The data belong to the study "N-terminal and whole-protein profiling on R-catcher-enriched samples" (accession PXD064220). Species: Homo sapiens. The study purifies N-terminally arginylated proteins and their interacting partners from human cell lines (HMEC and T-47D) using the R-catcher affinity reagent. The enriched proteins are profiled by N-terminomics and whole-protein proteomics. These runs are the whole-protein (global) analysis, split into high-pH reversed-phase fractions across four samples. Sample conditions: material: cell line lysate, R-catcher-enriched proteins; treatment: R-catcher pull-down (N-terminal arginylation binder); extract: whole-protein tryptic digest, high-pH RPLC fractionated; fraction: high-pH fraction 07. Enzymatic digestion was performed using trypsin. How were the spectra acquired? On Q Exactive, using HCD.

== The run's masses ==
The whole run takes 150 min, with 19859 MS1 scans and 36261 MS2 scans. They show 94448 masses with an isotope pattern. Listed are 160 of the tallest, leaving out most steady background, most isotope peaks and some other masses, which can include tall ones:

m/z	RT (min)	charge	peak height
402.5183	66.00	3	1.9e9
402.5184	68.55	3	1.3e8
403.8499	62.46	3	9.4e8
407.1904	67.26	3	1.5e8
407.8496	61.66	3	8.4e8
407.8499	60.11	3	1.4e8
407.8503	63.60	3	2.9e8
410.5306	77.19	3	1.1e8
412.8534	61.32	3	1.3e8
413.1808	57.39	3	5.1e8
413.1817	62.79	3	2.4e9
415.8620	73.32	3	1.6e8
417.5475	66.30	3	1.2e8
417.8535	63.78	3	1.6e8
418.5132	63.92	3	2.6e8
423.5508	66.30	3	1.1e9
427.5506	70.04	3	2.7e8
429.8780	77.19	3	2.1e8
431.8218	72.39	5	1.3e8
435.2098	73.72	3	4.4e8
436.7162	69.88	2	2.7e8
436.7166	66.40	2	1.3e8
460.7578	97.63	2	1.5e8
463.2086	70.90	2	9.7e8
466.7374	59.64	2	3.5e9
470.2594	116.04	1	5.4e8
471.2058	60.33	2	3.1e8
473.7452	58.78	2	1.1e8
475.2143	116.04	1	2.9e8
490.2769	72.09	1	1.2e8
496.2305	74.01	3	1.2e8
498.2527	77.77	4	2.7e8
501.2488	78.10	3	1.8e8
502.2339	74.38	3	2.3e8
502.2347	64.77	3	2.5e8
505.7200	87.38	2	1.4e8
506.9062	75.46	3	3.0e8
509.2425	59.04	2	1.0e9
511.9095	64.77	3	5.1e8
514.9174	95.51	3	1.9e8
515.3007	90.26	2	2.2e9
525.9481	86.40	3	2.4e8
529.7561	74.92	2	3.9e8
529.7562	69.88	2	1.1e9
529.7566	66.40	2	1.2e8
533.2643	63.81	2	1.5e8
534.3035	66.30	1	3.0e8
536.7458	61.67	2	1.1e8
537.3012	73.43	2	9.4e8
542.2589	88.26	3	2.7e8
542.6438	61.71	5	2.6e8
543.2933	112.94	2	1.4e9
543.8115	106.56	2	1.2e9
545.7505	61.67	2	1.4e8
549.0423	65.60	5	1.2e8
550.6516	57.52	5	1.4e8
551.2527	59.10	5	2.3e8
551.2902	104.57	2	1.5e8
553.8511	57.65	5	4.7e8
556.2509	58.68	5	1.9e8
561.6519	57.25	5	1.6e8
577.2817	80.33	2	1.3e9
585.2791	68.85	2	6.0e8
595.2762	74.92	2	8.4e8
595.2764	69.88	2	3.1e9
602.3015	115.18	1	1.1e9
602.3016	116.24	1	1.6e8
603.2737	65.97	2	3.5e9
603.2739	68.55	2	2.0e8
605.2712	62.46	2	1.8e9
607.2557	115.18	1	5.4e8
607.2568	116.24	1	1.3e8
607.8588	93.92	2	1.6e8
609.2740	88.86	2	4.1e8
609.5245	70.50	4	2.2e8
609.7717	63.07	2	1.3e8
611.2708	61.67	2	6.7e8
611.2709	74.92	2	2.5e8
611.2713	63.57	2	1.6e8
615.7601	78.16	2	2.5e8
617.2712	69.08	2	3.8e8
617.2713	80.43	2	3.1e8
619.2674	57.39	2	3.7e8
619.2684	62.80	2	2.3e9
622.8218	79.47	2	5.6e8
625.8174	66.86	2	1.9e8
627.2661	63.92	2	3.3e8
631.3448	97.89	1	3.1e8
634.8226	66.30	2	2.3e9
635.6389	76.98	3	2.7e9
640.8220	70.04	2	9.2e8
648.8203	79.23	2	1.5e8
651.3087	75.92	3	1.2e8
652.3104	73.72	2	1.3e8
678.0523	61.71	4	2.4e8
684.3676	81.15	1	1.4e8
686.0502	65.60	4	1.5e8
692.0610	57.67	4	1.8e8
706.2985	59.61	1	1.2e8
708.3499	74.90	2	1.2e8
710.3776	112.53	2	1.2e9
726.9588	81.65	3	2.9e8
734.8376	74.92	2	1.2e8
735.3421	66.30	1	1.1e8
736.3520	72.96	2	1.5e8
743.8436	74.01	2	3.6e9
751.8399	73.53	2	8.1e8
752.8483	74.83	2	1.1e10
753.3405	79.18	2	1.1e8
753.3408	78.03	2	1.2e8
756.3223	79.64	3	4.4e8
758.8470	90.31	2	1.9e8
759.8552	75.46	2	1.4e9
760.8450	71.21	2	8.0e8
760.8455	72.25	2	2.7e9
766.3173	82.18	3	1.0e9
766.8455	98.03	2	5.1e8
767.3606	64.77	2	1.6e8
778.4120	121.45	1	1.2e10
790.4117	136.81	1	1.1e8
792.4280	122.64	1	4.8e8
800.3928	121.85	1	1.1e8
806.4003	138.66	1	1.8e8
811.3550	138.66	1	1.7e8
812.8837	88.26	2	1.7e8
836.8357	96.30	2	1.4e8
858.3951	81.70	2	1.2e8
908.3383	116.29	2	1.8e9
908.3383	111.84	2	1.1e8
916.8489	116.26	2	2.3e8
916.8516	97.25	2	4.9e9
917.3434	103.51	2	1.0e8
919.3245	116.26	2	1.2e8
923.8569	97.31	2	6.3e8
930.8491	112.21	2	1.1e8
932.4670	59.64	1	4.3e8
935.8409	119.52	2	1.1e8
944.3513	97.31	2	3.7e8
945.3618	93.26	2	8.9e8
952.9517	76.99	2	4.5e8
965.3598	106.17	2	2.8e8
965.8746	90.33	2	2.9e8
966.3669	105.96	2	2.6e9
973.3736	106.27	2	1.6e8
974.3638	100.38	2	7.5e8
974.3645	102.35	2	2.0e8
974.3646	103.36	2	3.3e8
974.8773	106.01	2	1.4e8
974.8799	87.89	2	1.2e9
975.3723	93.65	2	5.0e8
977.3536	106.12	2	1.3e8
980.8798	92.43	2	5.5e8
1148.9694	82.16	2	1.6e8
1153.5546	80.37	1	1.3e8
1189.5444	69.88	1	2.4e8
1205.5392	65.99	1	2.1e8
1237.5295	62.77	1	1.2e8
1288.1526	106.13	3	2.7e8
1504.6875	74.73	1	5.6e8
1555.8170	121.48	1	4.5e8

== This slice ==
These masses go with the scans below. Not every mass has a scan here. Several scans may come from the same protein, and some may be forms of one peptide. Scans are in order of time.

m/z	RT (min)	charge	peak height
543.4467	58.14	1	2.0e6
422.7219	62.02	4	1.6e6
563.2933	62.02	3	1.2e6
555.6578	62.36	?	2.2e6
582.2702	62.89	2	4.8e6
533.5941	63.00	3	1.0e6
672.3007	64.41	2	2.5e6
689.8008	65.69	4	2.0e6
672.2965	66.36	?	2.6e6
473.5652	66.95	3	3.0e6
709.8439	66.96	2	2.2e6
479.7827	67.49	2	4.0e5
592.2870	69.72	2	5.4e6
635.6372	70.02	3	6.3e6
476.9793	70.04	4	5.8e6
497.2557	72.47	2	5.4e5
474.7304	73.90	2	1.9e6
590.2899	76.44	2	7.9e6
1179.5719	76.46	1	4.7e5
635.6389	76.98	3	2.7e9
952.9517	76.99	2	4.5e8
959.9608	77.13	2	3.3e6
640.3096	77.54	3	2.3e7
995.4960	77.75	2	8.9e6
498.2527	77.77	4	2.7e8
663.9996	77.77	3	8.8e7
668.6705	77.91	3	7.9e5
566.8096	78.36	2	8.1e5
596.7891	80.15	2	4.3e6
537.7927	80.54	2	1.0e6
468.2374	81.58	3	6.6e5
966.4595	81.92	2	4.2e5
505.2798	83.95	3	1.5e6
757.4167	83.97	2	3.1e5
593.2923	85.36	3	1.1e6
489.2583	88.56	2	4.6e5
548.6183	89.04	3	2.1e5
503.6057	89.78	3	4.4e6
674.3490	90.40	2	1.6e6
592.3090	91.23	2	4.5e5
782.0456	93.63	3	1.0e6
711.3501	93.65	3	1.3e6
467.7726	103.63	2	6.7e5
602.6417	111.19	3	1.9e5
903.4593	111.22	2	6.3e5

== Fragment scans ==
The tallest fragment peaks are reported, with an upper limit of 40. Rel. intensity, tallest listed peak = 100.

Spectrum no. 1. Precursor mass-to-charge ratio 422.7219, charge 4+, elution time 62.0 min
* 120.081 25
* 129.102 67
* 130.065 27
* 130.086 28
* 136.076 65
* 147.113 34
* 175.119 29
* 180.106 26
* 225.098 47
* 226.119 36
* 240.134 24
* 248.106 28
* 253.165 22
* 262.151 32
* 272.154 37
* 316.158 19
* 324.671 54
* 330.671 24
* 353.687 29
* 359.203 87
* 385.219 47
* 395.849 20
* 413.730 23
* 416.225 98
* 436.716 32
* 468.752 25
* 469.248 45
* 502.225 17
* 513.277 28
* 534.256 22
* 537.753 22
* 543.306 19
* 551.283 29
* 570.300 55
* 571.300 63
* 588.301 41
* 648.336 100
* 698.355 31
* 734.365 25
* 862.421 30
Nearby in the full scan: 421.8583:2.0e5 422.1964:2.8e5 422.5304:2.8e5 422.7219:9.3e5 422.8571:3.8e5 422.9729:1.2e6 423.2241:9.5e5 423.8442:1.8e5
Fragment annotation: [(416.225, "y4"), (359.203, "y3"), (136.076, "immonium Y"), (571.300, "b4"), (570.300, "y6"), (385.219, "b3"), (469.248, "y9-NH3++"), (588.301, "b9++"), (262.151, "y2"), (698.355, "y7"), (862.421, "b6"), (551.283, "b8-NH3++"), (175.119, "y1"), (513.277, "y5"), (180.106, "y3++"), (734.365, "b5"), (468.752, "y9-H2O++"), (413.730, "y8++"), (253.165, "b2-NH3"), (543.306, "a4")]
Rank 1: IRDWYQKQGPGPSR
Assignment confidence: 99%
From: Keratin, type I cytoskeletal 19 (KRT19, P08727) (or a close relative)

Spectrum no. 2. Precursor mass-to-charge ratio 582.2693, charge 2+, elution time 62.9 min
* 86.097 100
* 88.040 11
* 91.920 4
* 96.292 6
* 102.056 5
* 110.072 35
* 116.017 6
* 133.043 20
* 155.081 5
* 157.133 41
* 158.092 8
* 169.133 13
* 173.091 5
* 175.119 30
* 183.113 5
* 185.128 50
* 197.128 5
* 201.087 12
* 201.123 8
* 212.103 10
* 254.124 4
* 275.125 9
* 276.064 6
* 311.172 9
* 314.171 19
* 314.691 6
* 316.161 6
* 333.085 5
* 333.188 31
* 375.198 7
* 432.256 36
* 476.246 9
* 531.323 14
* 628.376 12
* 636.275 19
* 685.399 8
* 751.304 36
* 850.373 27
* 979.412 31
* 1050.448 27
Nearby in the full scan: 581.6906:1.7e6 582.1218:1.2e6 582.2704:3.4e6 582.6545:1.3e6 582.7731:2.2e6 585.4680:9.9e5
Fragment annotation: [(86.097, "immonium L/I"), (185.128, "b2"), (157.133, "a2"), (751.304, "y6"), (979.412, "y8"), (175.119, "y1"), (1050.448, "y9"), (850.373, "y7"), (133.043, "immonium C(cam)"), (636.275, "y5"), (314.171, "b3"), (201.087, "internal AE"), (88.040, "immonium D"), (476.246, "y4"), (158.092, "y1-NH3"), (375.198, "y3"), (276.064, "internal DC(cam)"), (173.091, "internal TA"), (155.081, "internal TA-H2O"), (102.056, "immonium E")]
Rank 1: IAEVDC(cam)TAER
Assignment confidence: 99%
From: Thioredoxin domain-containing protein 5 (TXNDC5, Q8NBS9)

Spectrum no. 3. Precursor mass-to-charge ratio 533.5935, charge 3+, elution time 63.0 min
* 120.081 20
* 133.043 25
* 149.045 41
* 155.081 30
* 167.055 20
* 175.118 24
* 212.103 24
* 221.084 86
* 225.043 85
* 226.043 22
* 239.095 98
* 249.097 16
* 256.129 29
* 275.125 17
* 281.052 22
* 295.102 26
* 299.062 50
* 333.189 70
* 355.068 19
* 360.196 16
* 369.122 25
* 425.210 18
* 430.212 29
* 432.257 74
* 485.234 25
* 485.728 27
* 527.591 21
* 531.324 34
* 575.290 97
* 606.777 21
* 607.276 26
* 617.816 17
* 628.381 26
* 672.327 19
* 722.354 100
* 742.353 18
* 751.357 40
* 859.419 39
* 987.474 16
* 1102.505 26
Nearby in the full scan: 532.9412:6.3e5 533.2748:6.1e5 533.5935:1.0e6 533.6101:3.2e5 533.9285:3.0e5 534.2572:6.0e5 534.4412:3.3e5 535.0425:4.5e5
Fragment annotation: [(722.354, "y6"), (575.290, "y5"), (751.357, "y13++"), (859.419, "y7"), (155.081, "b2"), (430.212, "y7++"), (256.129, "b3"), (485.728, "y8-NH3++"), (1102.505, "y9"), (607.276, "y10-NH3++"), (485.234, "y8-H2O++"), (175.118, "y1"), (606.777, "y10-H2O++"), (527.591, "precursor-H2O+++"), (120.081, "immonium F"), (672.327, "y11++"), (742.353, "y13-H2O++"), (987.474, "y8"), (360.196, "y3")]
Rank 1: PGTLQDQHFSQANR
Assignment confidence: 99%
From: Taperin (TPRN, Q4KMQ1)

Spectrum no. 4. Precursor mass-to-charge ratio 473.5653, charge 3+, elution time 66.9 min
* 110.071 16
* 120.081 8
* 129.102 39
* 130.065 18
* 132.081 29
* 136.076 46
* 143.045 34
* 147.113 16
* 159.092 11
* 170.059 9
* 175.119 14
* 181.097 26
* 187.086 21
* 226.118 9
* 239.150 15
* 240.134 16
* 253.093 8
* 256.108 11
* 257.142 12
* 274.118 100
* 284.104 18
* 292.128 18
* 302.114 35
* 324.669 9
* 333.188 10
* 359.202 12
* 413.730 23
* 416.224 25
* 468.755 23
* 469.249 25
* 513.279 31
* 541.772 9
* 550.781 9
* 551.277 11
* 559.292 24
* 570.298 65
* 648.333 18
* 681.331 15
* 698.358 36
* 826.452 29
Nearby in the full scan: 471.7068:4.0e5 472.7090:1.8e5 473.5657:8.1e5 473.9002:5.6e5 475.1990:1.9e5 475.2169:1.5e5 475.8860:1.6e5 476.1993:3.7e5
Compared with scan 1, the neutral mass is about 269.18 Da lighter. Recurring here: that scan's y1, y3, y4, y5, y6, y7 and y8++. Shifted by that mass: that scan's b4 to 302.114 (b2 here).
Fragment annotation: [(274.118, "a2"), (570.298, "y6"), (136.076, "immonium Y"), (698.358, "y7"), (302.114, "b2"), (513.279, "y5"), (826.452, "y8"), (469.249, "y9-NH3++"), (416.224, "y4"), (559.292, "y10++"), (413.730, "y8++"), (468.755, "y9-H2O++"), (284.104, "b2-H2O"), (292.128, "internal YQ"), (681.331, "y7-NH3"), (175.119, "y1"), (359.202, "y3"), (257.142, "y5++"), (159.092, "immonium W"), (551.277, "y10-NH3++ 13C"), (550.781, "y10-NH3++")]
Rank 1: DWYQKQGPGPSR
Assignment confidence: 99%
From: Keratin, type I cytoskeletal 19 (KRT19, P08727) (or a close relative)

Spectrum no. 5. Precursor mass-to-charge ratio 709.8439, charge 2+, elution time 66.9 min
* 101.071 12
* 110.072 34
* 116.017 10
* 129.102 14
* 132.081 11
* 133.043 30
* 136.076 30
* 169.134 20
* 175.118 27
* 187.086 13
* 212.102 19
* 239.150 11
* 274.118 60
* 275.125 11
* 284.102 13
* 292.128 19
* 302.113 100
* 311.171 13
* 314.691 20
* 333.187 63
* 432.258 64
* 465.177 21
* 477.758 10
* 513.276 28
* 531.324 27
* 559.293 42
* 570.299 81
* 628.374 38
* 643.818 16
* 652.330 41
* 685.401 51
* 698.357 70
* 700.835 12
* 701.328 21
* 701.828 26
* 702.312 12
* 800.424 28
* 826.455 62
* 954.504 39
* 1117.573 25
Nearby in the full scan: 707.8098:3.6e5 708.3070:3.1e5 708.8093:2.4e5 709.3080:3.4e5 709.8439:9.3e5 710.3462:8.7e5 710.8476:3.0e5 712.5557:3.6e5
The same neutral mass as scan 4, in a different charge state and at about the same time. The peaks in common include scan 4's b2, y1, y5, y6, y7, y8 and y10++.
Fragment annotation: [(302.113, "b2"), (570.299, "y6"), (698.357, "y7"), (826.455, "y8"), (274.118, "a2"), (559.293, "y10++"), (652.330, "y11++"), (954.504, "y9"), (136.076, "immonium Y"), (513.276, "y5"), (175.118, "y1"), (701.828, "precursor-NH3++ 13C"), (1117.573, "y10"), (465.177, "b3"), (701.328, "precursor-NH3++"), (212.102, "internal GPG"), (292.128, "internal YQ"), (643.818, "y11-NH3++"), (284.102, "b2-H2O"), (700.835, "precursor-H2O++"), (101.071, "immonium Q"), (477.758, "y9++")]
Rank 1: DWYQKQGPGPSR
Assignment confidence: 99%
From: Keratin, type I cytoskeletal 19 (KRT19, P08727) (or a close relative)

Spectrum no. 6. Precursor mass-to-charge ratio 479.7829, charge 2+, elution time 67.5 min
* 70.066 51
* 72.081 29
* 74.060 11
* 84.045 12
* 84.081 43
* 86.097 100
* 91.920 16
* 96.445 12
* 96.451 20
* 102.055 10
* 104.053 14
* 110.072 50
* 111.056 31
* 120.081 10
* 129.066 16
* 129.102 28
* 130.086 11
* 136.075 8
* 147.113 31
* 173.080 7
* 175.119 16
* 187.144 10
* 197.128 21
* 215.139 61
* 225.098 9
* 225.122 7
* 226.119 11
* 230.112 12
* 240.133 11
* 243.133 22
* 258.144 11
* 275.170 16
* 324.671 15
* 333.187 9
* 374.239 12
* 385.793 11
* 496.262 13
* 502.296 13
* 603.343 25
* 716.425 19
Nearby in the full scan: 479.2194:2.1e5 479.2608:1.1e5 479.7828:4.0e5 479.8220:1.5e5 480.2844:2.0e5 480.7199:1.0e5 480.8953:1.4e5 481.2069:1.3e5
Fragment annotation: [(86.097, "immonium L/I"), (215.139, "a2"), (84.081, "immonium K-NH3"), (147.113, "y1"), (72.081, "immonium V"), (129.102, "y1-H2O"), (603.343, "y5"), (243.133, "b2"), (716.425, "y6"), (275.170, "y2"), (502.296, "y4"), (84.045, "immonium E-H2O"), (230.112, "internal TQ"), (374.239, "y3"), (74.060, "immonium T"), (258.144, "y2-NH3"), (130.086, "y1-NH3"), (102.055, "a1"), (225.122, "b2-H2O")]
Rank 1: EILTQVQK
Assignment confidence: 99%
From: Clusterin-associated protein 1 (CLUAP1, Q96AJ1)

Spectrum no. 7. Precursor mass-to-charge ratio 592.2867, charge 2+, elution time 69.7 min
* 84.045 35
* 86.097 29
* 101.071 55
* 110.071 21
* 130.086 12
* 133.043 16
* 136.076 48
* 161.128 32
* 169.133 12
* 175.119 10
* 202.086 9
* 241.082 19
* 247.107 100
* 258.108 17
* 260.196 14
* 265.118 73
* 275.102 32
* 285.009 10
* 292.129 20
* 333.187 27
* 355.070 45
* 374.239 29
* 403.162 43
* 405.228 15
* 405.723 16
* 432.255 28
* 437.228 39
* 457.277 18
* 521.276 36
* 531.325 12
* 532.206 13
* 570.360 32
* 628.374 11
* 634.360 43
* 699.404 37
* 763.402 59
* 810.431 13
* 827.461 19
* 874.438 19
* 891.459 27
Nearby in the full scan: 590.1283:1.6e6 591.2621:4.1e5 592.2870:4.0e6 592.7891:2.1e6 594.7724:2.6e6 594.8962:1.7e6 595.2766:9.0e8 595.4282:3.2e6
Fragment annotation: [(265.118, "a2"), (763.402, "y6"), (101.071, "immonium Q"), (136.076, "immonium Y"), (634.360, "y5"), (403.162, "b3-H2O"), (437.228, "y7-H2O++"), (699.404, "y6-CH4SO"), (521.276, "y4"), (84.045, "immonium E-H2O"), (275.102, "b2-H2O"), (570.360, "y5-CH4SO"), (86.097, "immonium L/I"), (374.239, "y3"), (891.459, "y7"), (292.129, "internal YQ"), (827.461, "y7-CH4SO"), (874.438, "y7-NH3"), (457.277, "y4-CH4SO"), (258.108, "internal QE"), (260.196, "y2"), (532.206, "b4-H2O"), (130.086, "y1-NH3")]
Rank 1: EYQELM(ox)NIK
Assignment confidence: 99%
From: Keratin, type II cytoskeletal 75 (KRT75, O95678) (or a close relative), a common contaminant

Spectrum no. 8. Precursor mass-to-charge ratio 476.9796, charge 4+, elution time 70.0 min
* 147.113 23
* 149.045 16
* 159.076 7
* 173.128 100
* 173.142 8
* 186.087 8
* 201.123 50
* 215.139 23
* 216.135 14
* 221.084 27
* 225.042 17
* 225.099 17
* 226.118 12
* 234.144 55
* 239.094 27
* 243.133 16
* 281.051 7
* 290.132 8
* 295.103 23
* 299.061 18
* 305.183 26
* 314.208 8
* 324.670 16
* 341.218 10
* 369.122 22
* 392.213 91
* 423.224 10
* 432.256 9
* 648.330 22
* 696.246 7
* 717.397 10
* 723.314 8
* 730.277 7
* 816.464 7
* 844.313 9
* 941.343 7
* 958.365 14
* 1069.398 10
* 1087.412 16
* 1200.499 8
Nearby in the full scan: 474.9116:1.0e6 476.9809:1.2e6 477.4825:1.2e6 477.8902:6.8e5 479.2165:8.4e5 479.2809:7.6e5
Fragment annotation: [(173.128, "a2"), (392.213, "y4"), (234.144, "y2"), (201.123, "b2"), (305.183, "y3"), (147.113, "y1"), (215.139, "internal LE-CO"), (243.133, "internal LE"), (216.135, "y2-H2O"), (314.208, "b3"), (723.314, "y13-NH3++"), (186.087, "internal GQ"), (159.076, "internal SA")]
Rank 1: SLLEGQEDHYNNLSASK
Assignment confidence: 90%
From: Keratin, type I cytoskeletal 19 (KRT19, P08727) (or a close relative)

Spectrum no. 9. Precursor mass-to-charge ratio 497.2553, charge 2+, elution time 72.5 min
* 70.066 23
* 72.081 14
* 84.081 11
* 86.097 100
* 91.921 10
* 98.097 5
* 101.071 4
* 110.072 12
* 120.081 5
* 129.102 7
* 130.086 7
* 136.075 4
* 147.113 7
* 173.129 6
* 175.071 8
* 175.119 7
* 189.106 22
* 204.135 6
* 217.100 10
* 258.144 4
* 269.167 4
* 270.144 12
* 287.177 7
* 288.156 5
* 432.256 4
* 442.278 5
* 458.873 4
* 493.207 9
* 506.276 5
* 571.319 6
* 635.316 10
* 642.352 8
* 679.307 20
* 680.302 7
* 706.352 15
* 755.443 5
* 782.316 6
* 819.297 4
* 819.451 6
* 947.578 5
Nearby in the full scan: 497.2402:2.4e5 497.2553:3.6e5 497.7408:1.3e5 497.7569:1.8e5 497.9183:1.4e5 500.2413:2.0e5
Fragment annotation: [(86.097, "immonium L/I"), (706.352, "y6"), (270.144, "b3-H2O"), (635.316, "y5"), (175.071, "b2"), (175.119, "y1"), (571.319, "y5-CH4SO"), (819.451, "y7"), (506.276, "y4"), (442.278, "y4-CH4SO"), (288.156, "b3"), (755.443, "y7-CH4SO")]
Rank 1: SSLAELM(ox)AR
Assignment confidence: 99%
From: Protein WWC3 (WWC3, Q9ULE0)

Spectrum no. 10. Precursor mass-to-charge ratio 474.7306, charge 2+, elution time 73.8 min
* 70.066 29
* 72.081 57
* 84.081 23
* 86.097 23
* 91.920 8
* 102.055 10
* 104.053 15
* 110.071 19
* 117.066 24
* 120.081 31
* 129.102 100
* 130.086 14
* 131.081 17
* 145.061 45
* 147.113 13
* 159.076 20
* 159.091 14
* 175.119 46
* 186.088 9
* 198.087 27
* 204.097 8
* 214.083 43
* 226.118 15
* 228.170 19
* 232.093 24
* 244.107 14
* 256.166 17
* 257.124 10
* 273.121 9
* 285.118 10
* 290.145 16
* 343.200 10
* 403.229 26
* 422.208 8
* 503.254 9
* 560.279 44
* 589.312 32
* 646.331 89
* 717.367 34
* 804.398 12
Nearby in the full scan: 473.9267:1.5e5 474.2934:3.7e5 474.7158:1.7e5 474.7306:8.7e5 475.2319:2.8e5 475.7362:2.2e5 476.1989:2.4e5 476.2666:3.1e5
Fragment annotation: [(646.331, "y5"), (175.119, "y1"), (145.061, "b2"), (214.083, "b3-H2O"), (717.367, "y6"), (589.312, "y4"), (403.229, "y3"), (232.093, "b3"), (117.066, "a2"), (86.097, "immonium L/I"), (159.076, "internal SA"), (131.081, "internal SA-CO"), (290.145, "y2"), (244.107, "internal GW"), (159.091, "immonium W"), (804.398, "y7"), (285.118, "b4-H2O"), (273.121, "y2-NH3"), (204.097, "a3"), (422.208, "y8-H2O++")]
Rank 1: SGSAGWLDR
Assignment confidence: 99%
From: Glutaredoxin-2, mitochondrial (GLRX2, Q9NS18)

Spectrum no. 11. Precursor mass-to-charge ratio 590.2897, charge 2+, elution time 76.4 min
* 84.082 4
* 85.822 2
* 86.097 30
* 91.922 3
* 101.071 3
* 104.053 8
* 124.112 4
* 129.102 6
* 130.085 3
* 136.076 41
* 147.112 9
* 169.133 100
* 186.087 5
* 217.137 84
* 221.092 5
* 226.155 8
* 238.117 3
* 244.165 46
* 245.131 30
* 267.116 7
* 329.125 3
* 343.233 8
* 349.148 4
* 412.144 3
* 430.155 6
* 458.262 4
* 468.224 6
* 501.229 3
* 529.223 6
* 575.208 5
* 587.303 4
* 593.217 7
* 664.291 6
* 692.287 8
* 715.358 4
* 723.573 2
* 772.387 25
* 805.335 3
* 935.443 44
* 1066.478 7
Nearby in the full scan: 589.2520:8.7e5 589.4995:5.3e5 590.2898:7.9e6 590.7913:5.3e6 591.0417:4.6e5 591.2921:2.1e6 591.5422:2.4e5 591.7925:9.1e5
Fragment annotation: [(217.137, "a2"), (244.165, "y2"), (935.443, "y8"), (136.076, "immonium Y"), (245.131, "b2"), (86.097, "immonium L/I"), (772.387, "y7"), (147.112, "y1"), (343.233, "y3"), (104.053, "immonium M"), (226.155, "y2-H2O"), (1066.478, "y9"), (468.224, "y8++"), (129.102, "y1-H2O"), (430.155, "internal GQED"), (221.092, "internal YG"), (186.087, "internal GQ"), (715.358, "y6"), (349.148, "internal YGQ"), (587.303, "y5"), (458.262, "y4"), (84.082, "immonium K-NH3"), (101.071, "immonium Q"), (130.085, "y1-NH3")]
Rank 1: LMYGQEDVPK
Assignment confidence: 99%
From: Large ribosomal subunit protein mL45 (MRPL45, Q9BRJ2)

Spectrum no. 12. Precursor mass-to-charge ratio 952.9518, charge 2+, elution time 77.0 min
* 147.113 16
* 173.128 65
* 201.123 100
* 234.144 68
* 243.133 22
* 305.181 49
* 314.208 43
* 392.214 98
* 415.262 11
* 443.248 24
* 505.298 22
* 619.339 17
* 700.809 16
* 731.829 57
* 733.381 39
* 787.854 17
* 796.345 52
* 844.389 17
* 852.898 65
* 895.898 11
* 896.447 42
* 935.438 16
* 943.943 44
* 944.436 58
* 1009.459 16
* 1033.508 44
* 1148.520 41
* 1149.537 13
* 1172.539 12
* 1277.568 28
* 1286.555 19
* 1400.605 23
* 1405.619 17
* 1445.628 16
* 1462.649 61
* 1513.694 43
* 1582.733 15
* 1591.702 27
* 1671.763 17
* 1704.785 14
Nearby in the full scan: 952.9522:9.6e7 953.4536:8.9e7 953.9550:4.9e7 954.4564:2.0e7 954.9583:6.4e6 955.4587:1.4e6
Same neutral mass as scan 8, in a different charge state, but 7 min later. Shared peaks include scan 8's b2, b3, y1, y2, y3 and y4.
Fragment annotation: [(201.123, "b2"), (392.214, "y4"), (234.144, "y2"), (852.898, "y15++"), (173.128, "a2"), (1462.649, "y13"), (944.436, "precursor-NH3++"), (731.829, "y13++"), (796.345, "y14++"), (305.181, "y3"), (943.943, "precursor-H2O++"), (1033.508, "y9"), (314.208, "b3"), (1513.694, "b13"), (896.447, "y8"), (1148.520, "y10"), (733.381, "y7"), (1277.568, "y11"), (1591.702, "y14"), (443.248, "b4"), (1400.605, "b12"), (243.133, "internal LE"), (505.298, "y5"), (1286.555, "b11"), (1405.619, "y12"), (1671.763, "b15"), (844.389, "y15-NH3++"), (619.339, "y6"), (147.113, "y1"), (700.809, "b12++"), (1445.628, "y13-NH3"), (1009.459, "b9"), (1582.733, "b14-H2O"), (1704.785, "y15"), (1172.539, "b10")]
Rank 1: SLLEGQEDHYNNLSASK
Assignment confidence: 99%
From: Keratin, type I cytoskeletal 19 (KRT19, P08727) (or a close relative)

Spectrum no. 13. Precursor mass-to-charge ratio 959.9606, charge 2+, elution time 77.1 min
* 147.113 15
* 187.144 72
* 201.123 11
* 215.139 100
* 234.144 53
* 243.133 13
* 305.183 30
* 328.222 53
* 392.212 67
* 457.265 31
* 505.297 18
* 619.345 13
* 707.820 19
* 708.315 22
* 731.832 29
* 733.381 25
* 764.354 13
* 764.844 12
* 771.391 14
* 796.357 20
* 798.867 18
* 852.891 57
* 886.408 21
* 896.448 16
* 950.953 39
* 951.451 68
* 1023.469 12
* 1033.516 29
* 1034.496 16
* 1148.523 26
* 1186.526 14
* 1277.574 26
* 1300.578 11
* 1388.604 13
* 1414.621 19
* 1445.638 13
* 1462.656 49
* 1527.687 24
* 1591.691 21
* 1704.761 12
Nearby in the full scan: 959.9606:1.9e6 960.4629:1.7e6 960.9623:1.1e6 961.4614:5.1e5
Fragment annotation: no ion series assigned
Rank 1: unidentified

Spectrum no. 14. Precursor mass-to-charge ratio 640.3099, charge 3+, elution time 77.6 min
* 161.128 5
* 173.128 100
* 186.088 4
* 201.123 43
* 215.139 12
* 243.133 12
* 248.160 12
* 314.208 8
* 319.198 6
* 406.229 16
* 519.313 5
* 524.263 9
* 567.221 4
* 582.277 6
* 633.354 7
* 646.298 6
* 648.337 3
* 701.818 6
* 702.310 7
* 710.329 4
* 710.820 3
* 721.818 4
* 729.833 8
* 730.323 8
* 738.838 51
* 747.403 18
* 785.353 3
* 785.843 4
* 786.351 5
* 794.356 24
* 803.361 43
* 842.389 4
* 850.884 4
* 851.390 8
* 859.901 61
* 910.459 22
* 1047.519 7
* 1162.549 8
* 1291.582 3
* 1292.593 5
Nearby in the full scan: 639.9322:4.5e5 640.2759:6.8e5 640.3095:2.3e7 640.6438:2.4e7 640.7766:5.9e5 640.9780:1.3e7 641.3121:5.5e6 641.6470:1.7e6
Fragment annotation: no ion series assigned
Rank 1: none found

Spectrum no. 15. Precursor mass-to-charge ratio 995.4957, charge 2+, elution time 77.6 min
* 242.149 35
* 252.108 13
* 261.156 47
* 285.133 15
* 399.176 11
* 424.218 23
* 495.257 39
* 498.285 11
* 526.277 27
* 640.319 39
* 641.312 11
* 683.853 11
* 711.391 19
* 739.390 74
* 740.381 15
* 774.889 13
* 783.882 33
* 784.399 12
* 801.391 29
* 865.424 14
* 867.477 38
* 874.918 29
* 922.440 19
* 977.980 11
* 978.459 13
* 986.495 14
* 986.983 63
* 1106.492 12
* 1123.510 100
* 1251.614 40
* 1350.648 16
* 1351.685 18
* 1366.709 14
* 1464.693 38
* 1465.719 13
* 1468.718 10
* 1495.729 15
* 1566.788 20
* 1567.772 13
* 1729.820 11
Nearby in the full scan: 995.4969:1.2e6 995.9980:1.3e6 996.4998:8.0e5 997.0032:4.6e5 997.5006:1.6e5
Fragment annotation: [(1123.510, "y9"), (739.390, "b6"), (986.983, "precursor-NH3++"), (261.156, "y2"), (1251.614, "y10"), (640.319, "b5"), (495.257, "y4"), (1464.693, "y12"), (867.477, "b7"), (242.149, "b2"), (783.882, "b13++"), (874.918, "y14++"), (801.391, "y13++"), (526.277, "b4"), (424.218, "y3"), (1566.788, "b13"), (922.440, "b15++"), (711.391, "a6"), (1350.648, "y11"), (285.133, "internal FH"), (1495.729, "b12"), (865.424, "b14++"), (1366.709, "b11"), (986.495, "precursor-H2O++"), (774.889, "b13-H2O++"), (252.108, "internal HN"), (1106.492, "y9-NH3"), (683.853, "b11++"), (399.176, "internal FHN"), (1729.820, "b14"), (498.285, "a4")]
Rank 1: LQFHNVKPEC(cam)LEAYNK
Assignment confidence: 99%
From: Protein NipSnap homolog 2 (NIPSNAP2, O75323)

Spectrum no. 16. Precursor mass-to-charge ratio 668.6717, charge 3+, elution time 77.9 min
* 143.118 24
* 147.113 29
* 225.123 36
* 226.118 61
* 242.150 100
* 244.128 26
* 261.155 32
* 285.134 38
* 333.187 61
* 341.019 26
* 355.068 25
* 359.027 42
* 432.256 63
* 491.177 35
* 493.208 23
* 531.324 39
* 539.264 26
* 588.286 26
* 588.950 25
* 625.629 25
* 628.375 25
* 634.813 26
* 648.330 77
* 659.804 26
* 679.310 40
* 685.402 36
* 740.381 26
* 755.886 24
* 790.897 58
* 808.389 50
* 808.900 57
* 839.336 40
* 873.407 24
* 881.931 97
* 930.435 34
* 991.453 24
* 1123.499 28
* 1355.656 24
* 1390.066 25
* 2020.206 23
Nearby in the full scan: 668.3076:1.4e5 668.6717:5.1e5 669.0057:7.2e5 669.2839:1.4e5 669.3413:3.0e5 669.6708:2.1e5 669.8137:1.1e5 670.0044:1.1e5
Fragment annotation: [(242.150, "b2"), (881.931, "y14++"), (432.256, "b7-H2O++"), (790.897, "b13++"), (808.389, "y13++"), (225.123, "b2-NH3"), (261.155, "y2"), (147.113, "y1"), (1123.499, "y9"), (588.286, "y14+++"), (244.128, "y2-NH3"), (539.264, "y13+++"), (873.407, "y14-NH3++")]
Rank 1: LQFHNVK(me)PEC(cam)LEAYNK
Assignment confidence: 30%
From: Protein NipSnap homolog 2 (NIPSNAP2, O75323), if the peptide is right

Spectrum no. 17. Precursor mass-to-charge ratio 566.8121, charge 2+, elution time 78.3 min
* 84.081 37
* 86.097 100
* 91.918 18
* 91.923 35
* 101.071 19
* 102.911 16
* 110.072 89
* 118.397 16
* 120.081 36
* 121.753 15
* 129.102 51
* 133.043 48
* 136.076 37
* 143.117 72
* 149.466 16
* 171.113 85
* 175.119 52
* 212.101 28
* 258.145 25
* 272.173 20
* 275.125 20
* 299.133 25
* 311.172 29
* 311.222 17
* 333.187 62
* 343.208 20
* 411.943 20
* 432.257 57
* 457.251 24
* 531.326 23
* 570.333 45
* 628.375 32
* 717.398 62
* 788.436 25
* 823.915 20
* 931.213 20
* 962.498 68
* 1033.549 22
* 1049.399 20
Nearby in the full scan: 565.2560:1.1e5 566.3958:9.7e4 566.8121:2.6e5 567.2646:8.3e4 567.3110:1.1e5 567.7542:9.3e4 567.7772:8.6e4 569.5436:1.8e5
Fragment annotation: [(86.097, "immonium L/I"), (171.113, "b2"), (143.117, "a2"), (962.498, "y9"), (717.398, "y6"), (175.119, "y1"), (570.333, "y5"), (120.081, "immonium F"), (258.145, "b3"), (788.436, "y7"), (457.251, "y4"), (1033.549, "y10"), (272.173, "y2"), (343.208, "y3")]
Rank 1: VASSAFLNAPR
Assignment confidence: 99%
From: Ral GTPase-activating protein subunit alpha-1 (RALGAPA1, Q6GYQ0)

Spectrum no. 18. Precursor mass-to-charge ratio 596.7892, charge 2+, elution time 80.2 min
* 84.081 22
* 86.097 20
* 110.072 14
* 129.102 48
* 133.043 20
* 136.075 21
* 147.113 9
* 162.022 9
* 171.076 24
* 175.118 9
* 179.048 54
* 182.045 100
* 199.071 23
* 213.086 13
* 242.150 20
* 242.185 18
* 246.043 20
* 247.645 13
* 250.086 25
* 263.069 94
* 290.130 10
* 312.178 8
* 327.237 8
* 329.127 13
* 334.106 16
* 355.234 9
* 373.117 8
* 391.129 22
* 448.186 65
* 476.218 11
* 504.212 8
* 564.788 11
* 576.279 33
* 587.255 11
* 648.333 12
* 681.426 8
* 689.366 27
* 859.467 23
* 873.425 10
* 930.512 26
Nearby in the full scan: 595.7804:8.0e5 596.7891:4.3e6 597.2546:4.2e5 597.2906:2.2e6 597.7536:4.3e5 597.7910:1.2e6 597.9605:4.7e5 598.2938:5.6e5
Fragment annotation: [(263.069, "b2"), (448.186, "y4"), (179.048, "y1"), (576.279, "y5"), (689.366, "y6"), (930.512, "y9"), (250.086, "y2"), (199.071, "b2-CH4SO"), (859.467, "y8"), (391.129, "b4"), (84.081, "immonium K-NH3"), (86.097, "immonium L/I"), (133.043, "immonium C(cam)"), (242.150, "internal AGL"), (242.185, "internal LK"), (334.106, "b3"), (564.788, "precursor-CH4SO++"), (476.218, "a5"), (355.234, "internal AGLL"), (373.117, "b4-H2O"), (504.212, "b5")]
Rank 1: DM(ox)AGLLKPTAC(cam)
Assignment confidence: 99%
From: Pyruvate carboxylase, mitochondrial (PC, P11498)

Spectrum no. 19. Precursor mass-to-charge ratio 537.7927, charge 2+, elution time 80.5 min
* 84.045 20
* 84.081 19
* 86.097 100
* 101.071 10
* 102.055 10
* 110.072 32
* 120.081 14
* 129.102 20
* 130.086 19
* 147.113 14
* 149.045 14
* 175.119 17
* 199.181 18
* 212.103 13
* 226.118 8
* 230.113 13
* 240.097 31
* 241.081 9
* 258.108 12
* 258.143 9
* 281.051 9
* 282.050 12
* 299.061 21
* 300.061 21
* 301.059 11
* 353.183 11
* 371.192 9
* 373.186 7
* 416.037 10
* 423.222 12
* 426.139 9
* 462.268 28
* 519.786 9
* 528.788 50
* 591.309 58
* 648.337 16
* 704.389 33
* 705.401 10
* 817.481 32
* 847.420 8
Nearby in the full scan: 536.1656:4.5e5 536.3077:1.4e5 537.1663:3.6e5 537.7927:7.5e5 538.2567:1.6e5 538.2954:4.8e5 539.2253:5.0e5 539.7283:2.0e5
Fragment annotation: [(86.097, "immonium L/I"), (591.309, "y5"), (528.788, "precursor-H2O++"), (704.389, "y6"), (817.481, "y7"), (240.097, "b2-H2O"), (462.268, "y4"), (84.045, "immonium E-H2O"), (175.119, "y1"), (230.113, "a2"), (258.108, "b2"), (353.183, "b3-H2O"), (102.055, "immonium E"), (101.071, "a1"), (371.192, "b3"), (241.081, "b2-NH3")]
Rank 1: QELIESISR
Assignment confidence: 99%
From: Protein Shroom2 (SHROOM2, Q13796)

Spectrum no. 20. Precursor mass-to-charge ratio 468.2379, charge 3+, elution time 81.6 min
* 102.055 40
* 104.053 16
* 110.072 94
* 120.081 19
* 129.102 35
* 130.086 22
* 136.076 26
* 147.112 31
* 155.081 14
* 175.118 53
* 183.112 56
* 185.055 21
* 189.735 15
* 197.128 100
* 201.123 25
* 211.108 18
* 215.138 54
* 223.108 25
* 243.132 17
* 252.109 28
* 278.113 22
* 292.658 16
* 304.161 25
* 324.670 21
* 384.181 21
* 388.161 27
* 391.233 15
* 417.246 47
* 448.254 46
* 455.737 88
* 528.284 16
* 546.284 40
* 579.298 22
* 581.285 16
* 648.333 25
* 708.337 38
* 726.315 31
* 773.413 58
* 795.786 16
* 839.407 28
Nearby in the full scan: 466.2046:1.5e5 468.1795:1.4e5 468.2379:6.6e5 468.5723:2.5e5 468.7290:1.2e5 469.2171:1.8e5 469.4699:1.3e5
Fragment annotation: [(110.072, "immonium H"), (455.737, "y7++"), (773.413, "y6"), (183.112, "internal LS-H2O"), (215.138, "a2"), (175.118, "y1"), (417.246, "y3"), (546.284, "y4"), (102.055, "a1"), (726.315, "b6-H2O"), (839.407, "b7-H2O"), (252.109, "internal HN"), (388.161, "internal SYH"), (136.076, "immonium Y"), (304.161, "y2"), (201.123, "internal LS"), (243.132, "b2")]
Rank 1: ELSYHNLELER
Assignment confidence: 99%
From: Protein GREB1 (GREB1, Q4ZG55) (or a close relative)

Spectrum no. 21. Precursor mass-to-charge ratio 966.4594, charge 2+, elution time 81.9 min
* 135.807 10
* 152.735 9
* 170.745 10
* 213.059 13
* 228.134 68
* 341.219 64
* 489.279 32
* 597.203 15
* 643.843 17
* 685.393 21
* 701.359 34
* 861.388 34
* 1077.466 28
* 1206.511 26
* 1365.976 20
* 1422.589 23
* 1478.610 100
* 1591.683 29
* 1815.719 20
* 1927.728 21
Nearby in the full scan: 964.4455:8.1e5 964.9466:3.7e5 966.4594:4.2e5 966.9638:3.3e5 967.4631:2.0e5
Fragment annotation: [(1478.610, "y13"), (228.134, "b2"), (341.219, "b3"), (701.359, "y6"), (861.388, "y7"), (489.279, "y4"), (1077.466, "y9"), (1206.511, "y10")]
Rank 1: VQLLGSQESEC(cam)PDSVQR
Assignment confidence: 99%
From: Protein phosphatase 1 regulatory subunit 15B (PPP1R15B, Q5SWA1)

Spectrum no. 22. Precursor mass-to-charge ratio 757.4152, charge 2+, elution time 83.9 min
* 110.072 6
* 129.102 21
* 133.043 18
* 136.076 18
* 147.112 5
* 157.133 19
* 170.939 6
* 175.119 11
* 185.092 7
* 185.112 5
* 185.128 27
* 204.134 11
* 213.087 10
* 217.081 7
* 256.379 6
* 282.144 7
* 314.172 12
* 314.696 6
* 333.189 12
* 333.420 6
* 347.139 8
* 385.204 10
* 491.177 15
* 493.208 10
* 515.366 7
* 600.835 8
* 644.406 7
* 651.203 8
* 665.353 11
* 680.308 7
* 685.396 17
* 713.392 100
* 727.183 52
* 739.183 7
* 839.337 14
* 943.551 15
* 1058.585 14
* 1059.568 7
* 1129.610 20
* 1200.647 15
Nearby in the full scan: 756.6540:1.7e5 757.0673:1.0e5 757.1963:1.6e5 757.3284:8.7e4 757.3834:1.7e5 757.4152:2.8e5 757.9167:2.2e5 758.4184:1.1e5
Fragment annotation: [(713.392, "y13-NH3++"), (185.128, "b2"), (1129.610, "y10"), (157.133, "a2"), (943.551, "y8"), (1200.647, "y11"), (1058.585, "y9"), (314.172, "b3"), (175.119, "y1"), (665.353, "y12++"), (385.204, "b4"), (600.835, "y11++"), (644.406, "y5"), (515.366, "y4")]
Rank 1: ALEAAN(deam)GELEVKIR
Assignment confidence: 99%
From: Keratin, type I cytoskeletal 19 (KRT19, P08727) (or a close relative)

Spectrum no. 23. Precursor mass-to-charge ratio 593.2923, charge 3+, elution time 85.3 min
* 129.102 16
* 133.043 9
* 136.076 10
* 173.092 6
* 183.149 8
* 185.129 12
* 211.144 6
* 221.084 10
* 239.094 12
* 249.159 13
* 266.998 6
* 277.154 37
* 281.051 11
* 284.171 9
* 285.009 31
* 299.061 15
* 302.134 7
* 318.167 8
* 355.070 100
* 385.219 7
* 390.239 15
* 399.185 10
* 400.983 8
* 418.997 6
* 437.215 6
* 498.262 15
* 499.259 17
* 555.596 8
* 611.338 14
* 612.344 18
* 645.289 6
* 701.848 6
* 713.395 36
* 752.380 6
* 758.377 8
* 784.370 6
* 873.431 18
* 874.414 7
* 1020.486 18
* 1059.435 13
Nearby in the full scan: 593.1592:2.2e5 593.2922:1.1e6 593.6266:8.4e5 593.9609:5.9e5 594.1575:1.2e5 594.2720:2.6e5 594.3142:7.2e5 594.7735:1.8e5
Fragment annotation: [(713.395, "y6"), (1020.486, "y8"), (873.431, "y7"), (612.344, "y5"), (499.259, "y4"), (129.102, "y1-H2O"), (611.338, "b6"), (399.185, "internal PTAE"), (133.043, "immonium C(cam)"), (284.171, "y2"), (555.596, "y14+++"), (183.149, "a2"), (758.377, "b7"), (385.219, "y3"), (302.134, "internal TAE"), (784.370, "y13++"), (437.215, "y7++"), (645.289, "internal PTAEVM(ox)"), (211.144, "b2")]
Rank 1: LPTAEVM(ox)FC(cam)TLNTHK
Assignment confidence: 99%
From: PDZ domain-containing protein GIPC1 (GIPC1, O14908)

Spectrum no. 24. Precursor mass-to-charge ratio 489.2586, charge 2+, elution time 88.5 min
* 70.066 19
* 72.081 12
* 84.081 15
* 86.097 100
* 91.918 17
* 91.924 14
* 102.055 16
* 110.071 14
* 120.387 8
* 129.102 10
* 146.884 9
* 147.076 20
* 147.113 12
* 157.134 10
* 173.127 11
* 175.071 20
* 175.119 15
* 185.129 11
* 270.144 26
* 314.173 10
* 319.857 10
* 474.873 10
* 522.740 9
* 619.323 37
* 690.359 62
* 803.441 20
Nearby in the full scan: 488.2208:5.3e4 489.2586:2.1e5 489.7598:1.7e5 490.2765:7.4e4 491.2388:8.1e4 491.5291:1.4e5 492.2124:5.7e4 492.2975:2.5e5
Compared with scan 9, the neutral mass is about 15.99 Da lighter. The peaks in common include scan 9's b2 and y1. Shifted by that mass: scan 9's y5 to 619.323, y6 to 690.359, y7 to 803.441.
Fragment annotation: [(86.097, "immonium L/I"), (690.359, "y6"), (619.323, "y5"), (270.144, "b3-H2O"), (147.076, "a2"), (803.441, "y7"), (175.071, "b2"), (102.055, "immonium E"), (175.119, "y1"), (185.129, "internal LA"), (157.134, "internal LA-CO"), (314.173, "internal LAE")]
Rank 1: SSLAELMAR
Assignment confidence: 98%
From: Protein WWC3 (WWC3, Q9ULE0)

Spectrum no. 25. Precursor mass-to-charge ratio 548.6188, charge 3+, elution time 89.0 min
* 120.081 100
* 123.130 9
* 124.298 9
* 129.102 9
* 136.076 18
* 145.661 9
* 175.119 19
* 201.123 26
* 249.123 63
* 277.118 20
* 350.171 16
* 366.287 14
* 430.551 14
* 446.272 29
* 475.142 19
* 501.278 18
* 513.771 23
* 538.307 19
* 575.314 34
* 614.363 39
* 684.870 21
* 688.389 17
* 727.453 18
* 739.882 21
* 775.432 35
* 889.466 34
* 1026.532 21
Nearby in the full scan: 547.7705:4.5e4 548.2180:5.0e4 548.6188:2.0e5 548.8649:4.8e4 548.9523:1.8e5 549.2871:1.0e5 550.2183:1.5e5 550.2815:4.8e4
Fragment annotation: [(120.081, "immonium F"), (249.123, "a2"), (775.432, "y7"), (889.466, "y8"), (575.314, "y5"), (446.272, "y4"), (201.123, "internal SI"), (513.771, "y9++"), (1026.532, "y9"), (739.882, "y13-H2O++"), (277.118, "b2"), (175.119, "y1")]
Rank 1: FEEVLHNSIEASLR
Assignment confidence: 99%
From: Protein GREB1 (GREB1, Q4ZG55)

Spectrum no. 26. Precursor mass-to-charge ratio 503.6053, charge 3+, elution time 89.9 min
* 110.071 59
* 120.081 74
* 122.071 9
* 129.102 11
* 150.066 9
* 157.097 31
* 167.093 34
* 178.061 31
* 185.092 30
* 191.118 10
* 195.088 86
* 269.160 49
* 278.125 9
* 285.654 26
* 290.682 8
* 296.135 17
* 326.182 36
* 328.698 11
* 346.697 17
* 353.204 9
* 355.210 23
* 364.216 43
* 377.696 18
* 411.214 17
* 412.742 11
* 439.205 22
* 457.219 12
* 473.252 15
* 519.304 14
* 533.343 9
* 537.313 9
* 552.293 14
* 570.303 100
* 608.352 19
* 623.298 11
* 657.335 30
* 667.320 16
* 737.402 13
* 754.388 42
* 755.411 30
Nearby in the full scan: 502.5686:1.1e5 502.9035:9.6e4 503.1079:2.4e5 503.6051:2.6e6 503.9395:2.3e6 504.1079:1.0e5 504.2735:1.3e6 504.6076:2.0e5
Fragment annotation: [(120.081, "immonium F"), (754.388, "b6-H2O"), (377.696, "b6-H2O++"), (737.402, "y5"), (129.102, "y1-H2O")]
Rank 1: KFQPDRYQLWK
Assignment confidence: 60%
From: Lysine-specific demethylase 4C (KDM4C, Q9H3R0), if the peptide is right

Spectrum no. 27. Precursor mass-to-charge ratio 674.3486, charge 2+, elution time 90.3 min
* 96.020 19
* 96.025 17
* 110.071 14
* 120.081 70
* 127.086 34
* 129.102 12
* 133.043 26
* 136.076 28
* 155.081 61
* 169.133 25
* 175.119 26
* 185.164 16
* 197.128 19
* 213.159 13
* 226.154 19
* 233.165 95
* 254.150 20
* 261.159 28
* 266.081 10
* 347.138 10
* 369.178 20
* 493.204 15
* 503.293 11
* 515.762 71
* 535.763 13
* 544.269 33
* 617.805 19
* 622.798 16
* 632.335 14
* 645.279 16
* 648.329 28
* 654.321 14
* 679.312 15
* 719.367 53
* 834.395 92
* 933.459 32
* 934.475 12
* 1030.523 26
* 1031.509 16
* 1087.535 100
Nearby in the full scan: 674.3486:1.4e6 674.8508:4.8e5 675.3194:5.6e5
Fragment annotation: [(1087.535, "y10"), (233.165, "a2"), (834.395, "y7"), (515.762, "y9++"), (120.081, "immonium F"), (155.081, "internal GP"), (719.367, "y6"), (127.086, "internal GP-CO"), (544.269, "y10++"), (933.459, "y8"), (261.159, "b2"), (175.119, "y1"), (1030.523, "y9"), (169.133, "internal PV-CO"), (254.150, "internal GPV"), (369.178, "internal GPVD"), (617.805, "y11++"), (197.128, "internal PV"), (632.335, "y5"), (535.763, "y10-NH3++"), (503.293, "y4")]
Rank 1: LFGPVDSEQLSR
Assignment confidence: 99%
From: Cyclin-dependent kinase inhibitor 1 (CDKN1A, P38936)

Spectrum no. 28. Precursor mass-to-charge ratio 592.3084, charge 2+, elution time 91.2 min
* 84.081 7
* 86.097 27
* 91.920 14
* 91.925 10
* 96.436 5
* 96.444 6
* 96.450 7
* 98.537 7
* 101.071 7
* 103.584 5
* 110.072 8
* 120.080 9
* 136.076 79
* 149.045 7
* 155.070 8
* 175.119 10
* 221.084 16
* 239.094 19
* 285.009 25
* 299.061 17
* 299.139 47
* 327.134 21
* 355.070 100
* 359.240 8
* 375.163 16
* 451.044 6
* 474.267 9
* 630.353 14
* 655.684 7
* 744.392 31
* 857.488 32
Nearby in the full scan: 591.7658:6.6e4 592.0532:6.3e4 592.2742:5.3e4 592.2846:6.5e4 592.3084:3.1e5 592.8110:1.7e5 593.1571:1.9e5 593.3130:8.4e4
Fragment annotation: [(136.076, "immonium Y"), (299.139, "a2"), (857.488, "y8"), (744.392, "y7"), (86.097, "immonium L/I"), (327.134, "b2"), (630.353, "y6"), (175.119, "y1"), (474.267, "y4"), (359.240, "y3")]
Rank 1: YYLNGVDALR
Assignment confidence: 99%
From: N-alpha-acetyltransferase 30 (NAA30, Q147X3)

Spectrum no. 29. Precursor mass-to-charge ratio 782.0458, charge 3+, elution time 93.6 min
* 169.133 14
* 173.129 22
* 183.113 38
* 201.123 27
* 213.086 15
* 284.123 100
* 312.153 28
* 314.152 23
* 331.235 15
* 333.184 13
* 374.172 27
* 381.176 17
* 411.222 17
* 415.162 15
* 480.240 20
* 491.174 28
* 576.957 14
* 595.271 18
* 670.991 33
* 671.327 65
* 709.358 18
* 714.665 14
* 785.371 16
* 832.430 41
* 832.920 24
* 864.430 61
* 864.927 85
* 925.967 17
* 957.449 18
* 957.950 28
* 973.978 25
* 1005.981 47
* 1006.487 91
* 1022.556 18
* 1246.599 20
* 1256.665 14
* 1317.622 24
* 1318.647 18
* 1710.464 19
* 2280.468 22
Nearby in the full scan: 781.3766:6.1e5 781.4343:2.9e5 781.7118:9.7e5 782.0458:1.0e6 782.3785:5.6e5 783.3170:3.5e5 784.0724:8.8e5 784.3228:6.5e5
Fragment annotation: [(284.123, "internal PGE"), (1006.487, "y19++ 13C"), (864.927, "y16++ 13C"), (671.327, "y19+++ 13C"), (864.430, "y16++"), (1005.981, "y19++"), (832.430, "y16-CH4SO++"), (183.113, "b2-H2O"), (670.991, "y19+++"), (312.153, "internal PVD"), (957.950, "y18++ 13C"), (201.123, "b2"), (1317.622, "y12"), (314.152, "b3-H2O"), (173.129, "a2"), (1246.599, "y11"), (957.449, "y18++"), (595.271, "internal PGEPVD"), (381.176, "internal PGEP"), (411.222, "internal PVDV"), (331.235, "y3"), (415.162, "internal MPGE")]
Rank 1: VTMPGEPVDVAC(cam)GVDHM(ox)VTLAK isolated at M+2
Assignment confidence: 90%
From: RCC1-like G exchanging factor-like protein (RCC1L, Q96I51)

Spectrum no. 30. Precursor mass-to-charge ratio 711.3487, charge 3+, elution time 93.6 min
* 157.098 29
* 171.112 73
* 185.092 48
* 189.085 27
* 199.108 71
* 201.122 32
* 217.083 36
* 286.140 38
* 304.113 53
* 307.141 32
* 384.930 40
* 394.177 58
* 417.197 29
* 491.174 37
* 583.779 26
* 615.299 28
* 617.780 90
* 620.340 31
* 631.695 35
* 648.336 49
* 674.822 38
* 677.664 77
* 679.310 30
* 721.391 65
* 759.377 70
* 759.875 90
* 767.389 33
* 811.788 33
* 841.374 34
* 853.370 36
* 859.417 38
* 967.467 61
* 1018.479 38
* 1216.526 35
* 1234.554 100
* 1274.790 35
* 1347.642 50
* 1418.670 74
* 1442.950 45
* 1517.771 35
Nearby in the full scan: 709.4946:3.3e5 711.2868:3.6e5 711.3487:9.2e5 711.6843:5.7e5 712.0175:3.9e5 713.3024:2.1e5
Fragment annotation: [(1234.554, "y10"), (759.875, "y13++ 13C"), (617.780, "y10++"), (677.664, "y18+++"), (1418.670, "y12"), (171.112, "a2"), (199.108, "b2"), (759.377, "y13++"), (721.391, "y6"), (967.467, "y17++"), (394.177, "y3"), (304.113, "internal SES"), (1347.642, "y11"), (185.092, "internal PS"), (286.140, "b3"), (859.417, "y15++"), (1018.479, "y8"), (217.083, "internal SE"), (1517.771, "y13"), (1216.526, "y10-H2O"), (767.389, "b8-H2O"), (307.141, "y2"), (201.122, "internal SI"), (620.340, "y5"), (417.197, "internal SESI"), (157.098, "internal PS-CO"), (615.299, "b6"), (189.085, "internal SE-CO")]
Rank 1: TPSESIVAISEC(cam)HTLLSC(cam)K
Assignment confidence: 99%
From: Protein phosphatase 1 regulatory subunit 15B (PPP1R15B, Q5SWA1)

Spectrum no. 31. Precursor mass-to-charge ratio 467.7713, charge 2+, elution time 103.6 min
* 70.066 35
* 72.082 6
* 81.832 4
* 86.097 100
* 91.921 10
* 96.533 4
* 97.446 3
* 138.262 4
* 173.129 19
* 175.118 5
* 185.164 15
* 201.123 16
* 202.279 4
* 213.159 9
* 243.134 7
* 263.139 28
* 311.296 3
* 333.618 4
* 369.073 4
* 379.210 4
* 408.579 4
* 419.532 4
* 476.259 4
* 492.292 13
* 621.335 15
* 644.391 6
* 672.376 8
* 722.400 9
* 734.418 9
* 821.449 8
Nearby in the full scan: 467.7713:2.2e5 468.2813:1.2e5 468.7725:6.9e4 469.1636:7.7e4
Fragment annotation: [(86.097, "immonium L/I"), (173.129, "a2"), (201.123, "b2"), (621.335, "y5"), (492.292, "y4"), (734.418, "y6"), (821.449, "y7"), (243.134, "internal LE"), (175.118, "y1"), (379.210, "y3")]
Rank 1: LSLELFGR
Assignment confidence: 99%
From: E3 ubiquitin-protein ligase UBR5 (UBR5, O95071)

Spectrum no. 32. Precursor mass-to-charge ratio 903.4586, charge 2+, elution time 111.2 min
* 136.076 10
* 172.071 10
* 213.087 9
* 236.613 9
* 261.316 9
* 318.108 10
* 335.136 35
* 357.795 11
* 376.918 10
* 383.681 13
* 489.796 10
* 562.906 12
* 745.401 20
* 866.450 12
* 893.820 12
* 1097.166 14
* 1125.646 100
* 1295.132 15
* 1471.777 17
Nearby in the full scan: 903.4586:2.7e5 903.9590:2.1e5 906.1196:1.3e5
Fragment annotation: [(1125.646, "y11"), (335.136, "b3"), (745.401, "y7"), (1471.777, "y14"), (136.076, "immonium Y"), (172.071, "b2"), (318.108, "b3-NH3")]
Rank 1: NGYSC(cam)VPVALAEGLDIK
Assignment confidence: 90%
From: Lysine-specific histone demethylase 1A (KDM1A, O60341)

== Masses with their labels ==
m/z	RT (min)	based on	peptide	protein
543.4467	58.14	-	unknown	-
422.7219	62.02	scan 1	IRDWYQKQGPGPSR	KRT19 (or a close relative)
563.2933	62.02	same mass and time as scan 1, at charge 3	IRDWYQKQGPGPSR	KRT19 (or a close relative)
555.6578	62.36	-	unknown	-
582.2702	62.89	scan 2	IAEVDC(cam)TAER	TXNDC5
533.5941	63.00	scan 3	PGTLQDQHFSQANR	TPRN
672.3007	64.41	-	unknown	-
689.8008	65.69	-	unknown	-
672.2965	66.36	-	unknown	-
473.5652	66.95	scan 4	DWYQKQGPGPSR	KRT19 (or a close relative)
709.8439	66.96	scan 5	DWYQKQGPGPSR	KRT19 (or a close relative)
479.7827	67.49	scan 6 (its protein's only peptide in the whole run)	EILTQVQK	CLUAP1 (rests on one peptide)
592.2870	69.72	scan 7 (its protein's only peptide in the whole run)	EYQELM(ox)NIK	KRT75 (or a close relative), a contaminant (rests on one peptide)
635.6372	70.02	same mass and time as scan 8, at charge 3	SLLEGQEDHYNNLSASK	KRT19 (or a close relative)
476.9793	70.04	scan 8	SLLEGQEDHYNNLSASK	KRT19 (or a close relative)
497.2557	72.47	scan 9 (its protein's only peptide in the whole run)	SSLAELM(ox)AR	WWC3 (rests on one peptide)
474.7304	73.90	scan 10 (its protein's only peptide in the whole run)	SGSAGWLDR	GLRX2 (rests on one peptide)
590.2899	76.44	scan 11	LMYGQEDVPK	MRPL45
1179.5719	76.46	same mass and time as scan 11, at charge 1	LMYGQEDVPK	MRPL45
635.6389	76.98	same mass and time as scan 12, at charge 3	SLLEGQEDHYNNLSASK	KRT19 (or a close relative)
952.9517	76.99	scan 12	SLLEGQEDHYNNLSASK	KRT19 (or a close relative)
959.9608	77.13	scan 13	unknown	-
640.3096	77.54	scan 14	unknown	-
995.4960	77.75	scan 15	LQFHNVKPEC(cam)LEAYNK	NIPSNAP2
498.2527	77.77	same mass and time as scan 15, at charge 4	LQFHNVKPEC(cam)LEAYNK	NIPSNAP2
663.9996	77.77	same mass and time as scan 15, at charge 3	LQFHNVKPEC(cam)LEAYNK	NIPSNAP2
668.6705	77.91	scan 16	LQFHNVK(me)PEC(cam)LEAYNK (only a guess)	NIPSNAP2, if the peptide is right
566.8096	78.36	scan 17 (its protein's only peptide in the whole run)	VASSAFLNAPR	RALGAPA1 (rests on one peptide)
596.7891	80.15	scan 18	DM(ox)AGLLKPTAC(cam)	PC
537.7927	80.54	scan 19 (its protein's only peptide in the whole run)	QELIESISR	SHROOM2 (rests on one peptide)
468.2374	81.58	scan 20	ELSYHNLELER	GREB1 (or a close relative)
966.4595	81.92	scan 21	VQLLGSQESEC(cam)PDSVQR	PPP1R15B
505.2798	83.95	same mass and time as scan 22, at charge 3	ALEAAN(deam)GELEVKIR	KRT19 (or a close relative)
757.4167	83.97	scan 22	ALEAAN(deam)GELEVKIR	KRT19 (or a close relative)
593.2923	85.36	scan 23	LPTAEVM(ox)FC(cam)TLNTHK	GIPC1
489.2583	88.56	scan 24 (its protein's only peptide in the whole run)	SSLAELMAR	WWC3 (rests on one peptide)
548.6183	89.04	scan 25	FEEVLHNSIEASLR	GREB1
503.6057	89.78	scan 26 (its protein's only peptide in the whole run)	KFQPDRYQLWK (uncertain)	KDM4C, if the peptide is right (rests on one peptide)
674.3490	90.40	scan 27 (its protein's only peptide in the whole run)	LFGPVDSEQLSR	CDKN1A (rests on one peptide)
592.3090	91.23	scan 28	YYLNGVDALR	NAA30
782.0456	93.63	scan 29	VTMPGEPVDVAC(cam)GVDHM(ox)VTLAK isolated at M+2	RCC1L
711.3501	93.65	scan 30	TPSESIVAISEC(cam)HTLLSC(cam)K	PPP1R15B
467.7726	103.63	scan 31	LSLELFGR	UBR5
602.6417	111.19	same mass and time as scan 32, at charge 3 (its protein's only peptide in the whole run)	NGYSC(cam)VPVALAEGLDIK	KDM1A (rests on one peptide)
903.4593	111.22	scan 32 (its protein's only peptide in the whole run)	NGYSC(cam)VPVALAEGLDIK	KDM1A (rests on one peptide)

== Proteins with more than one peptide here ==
- Scans 1, 4, 5, 8, 12 and 22: 4 peptides of Keratin, type I cytoskeletal 19 (KRT19, P08727). These scans cover residues 100-125 and 382-398 of its 400 residues.
- Scans 20 and 25: 2 peptides of Protein GREB1 (GREB1, Q4ZG55). These scans cover residues 14-27 and 1614-1624 of its 1949 residues. 1 of the peptides could also come from a close relative.
- Scans 21 and 30: 2 peptides of Protein phosphatase 1 regulatory subunit 15B (PPP1R15B, Q5SWA1). These scans cover residues 590-625 of its 713 residues.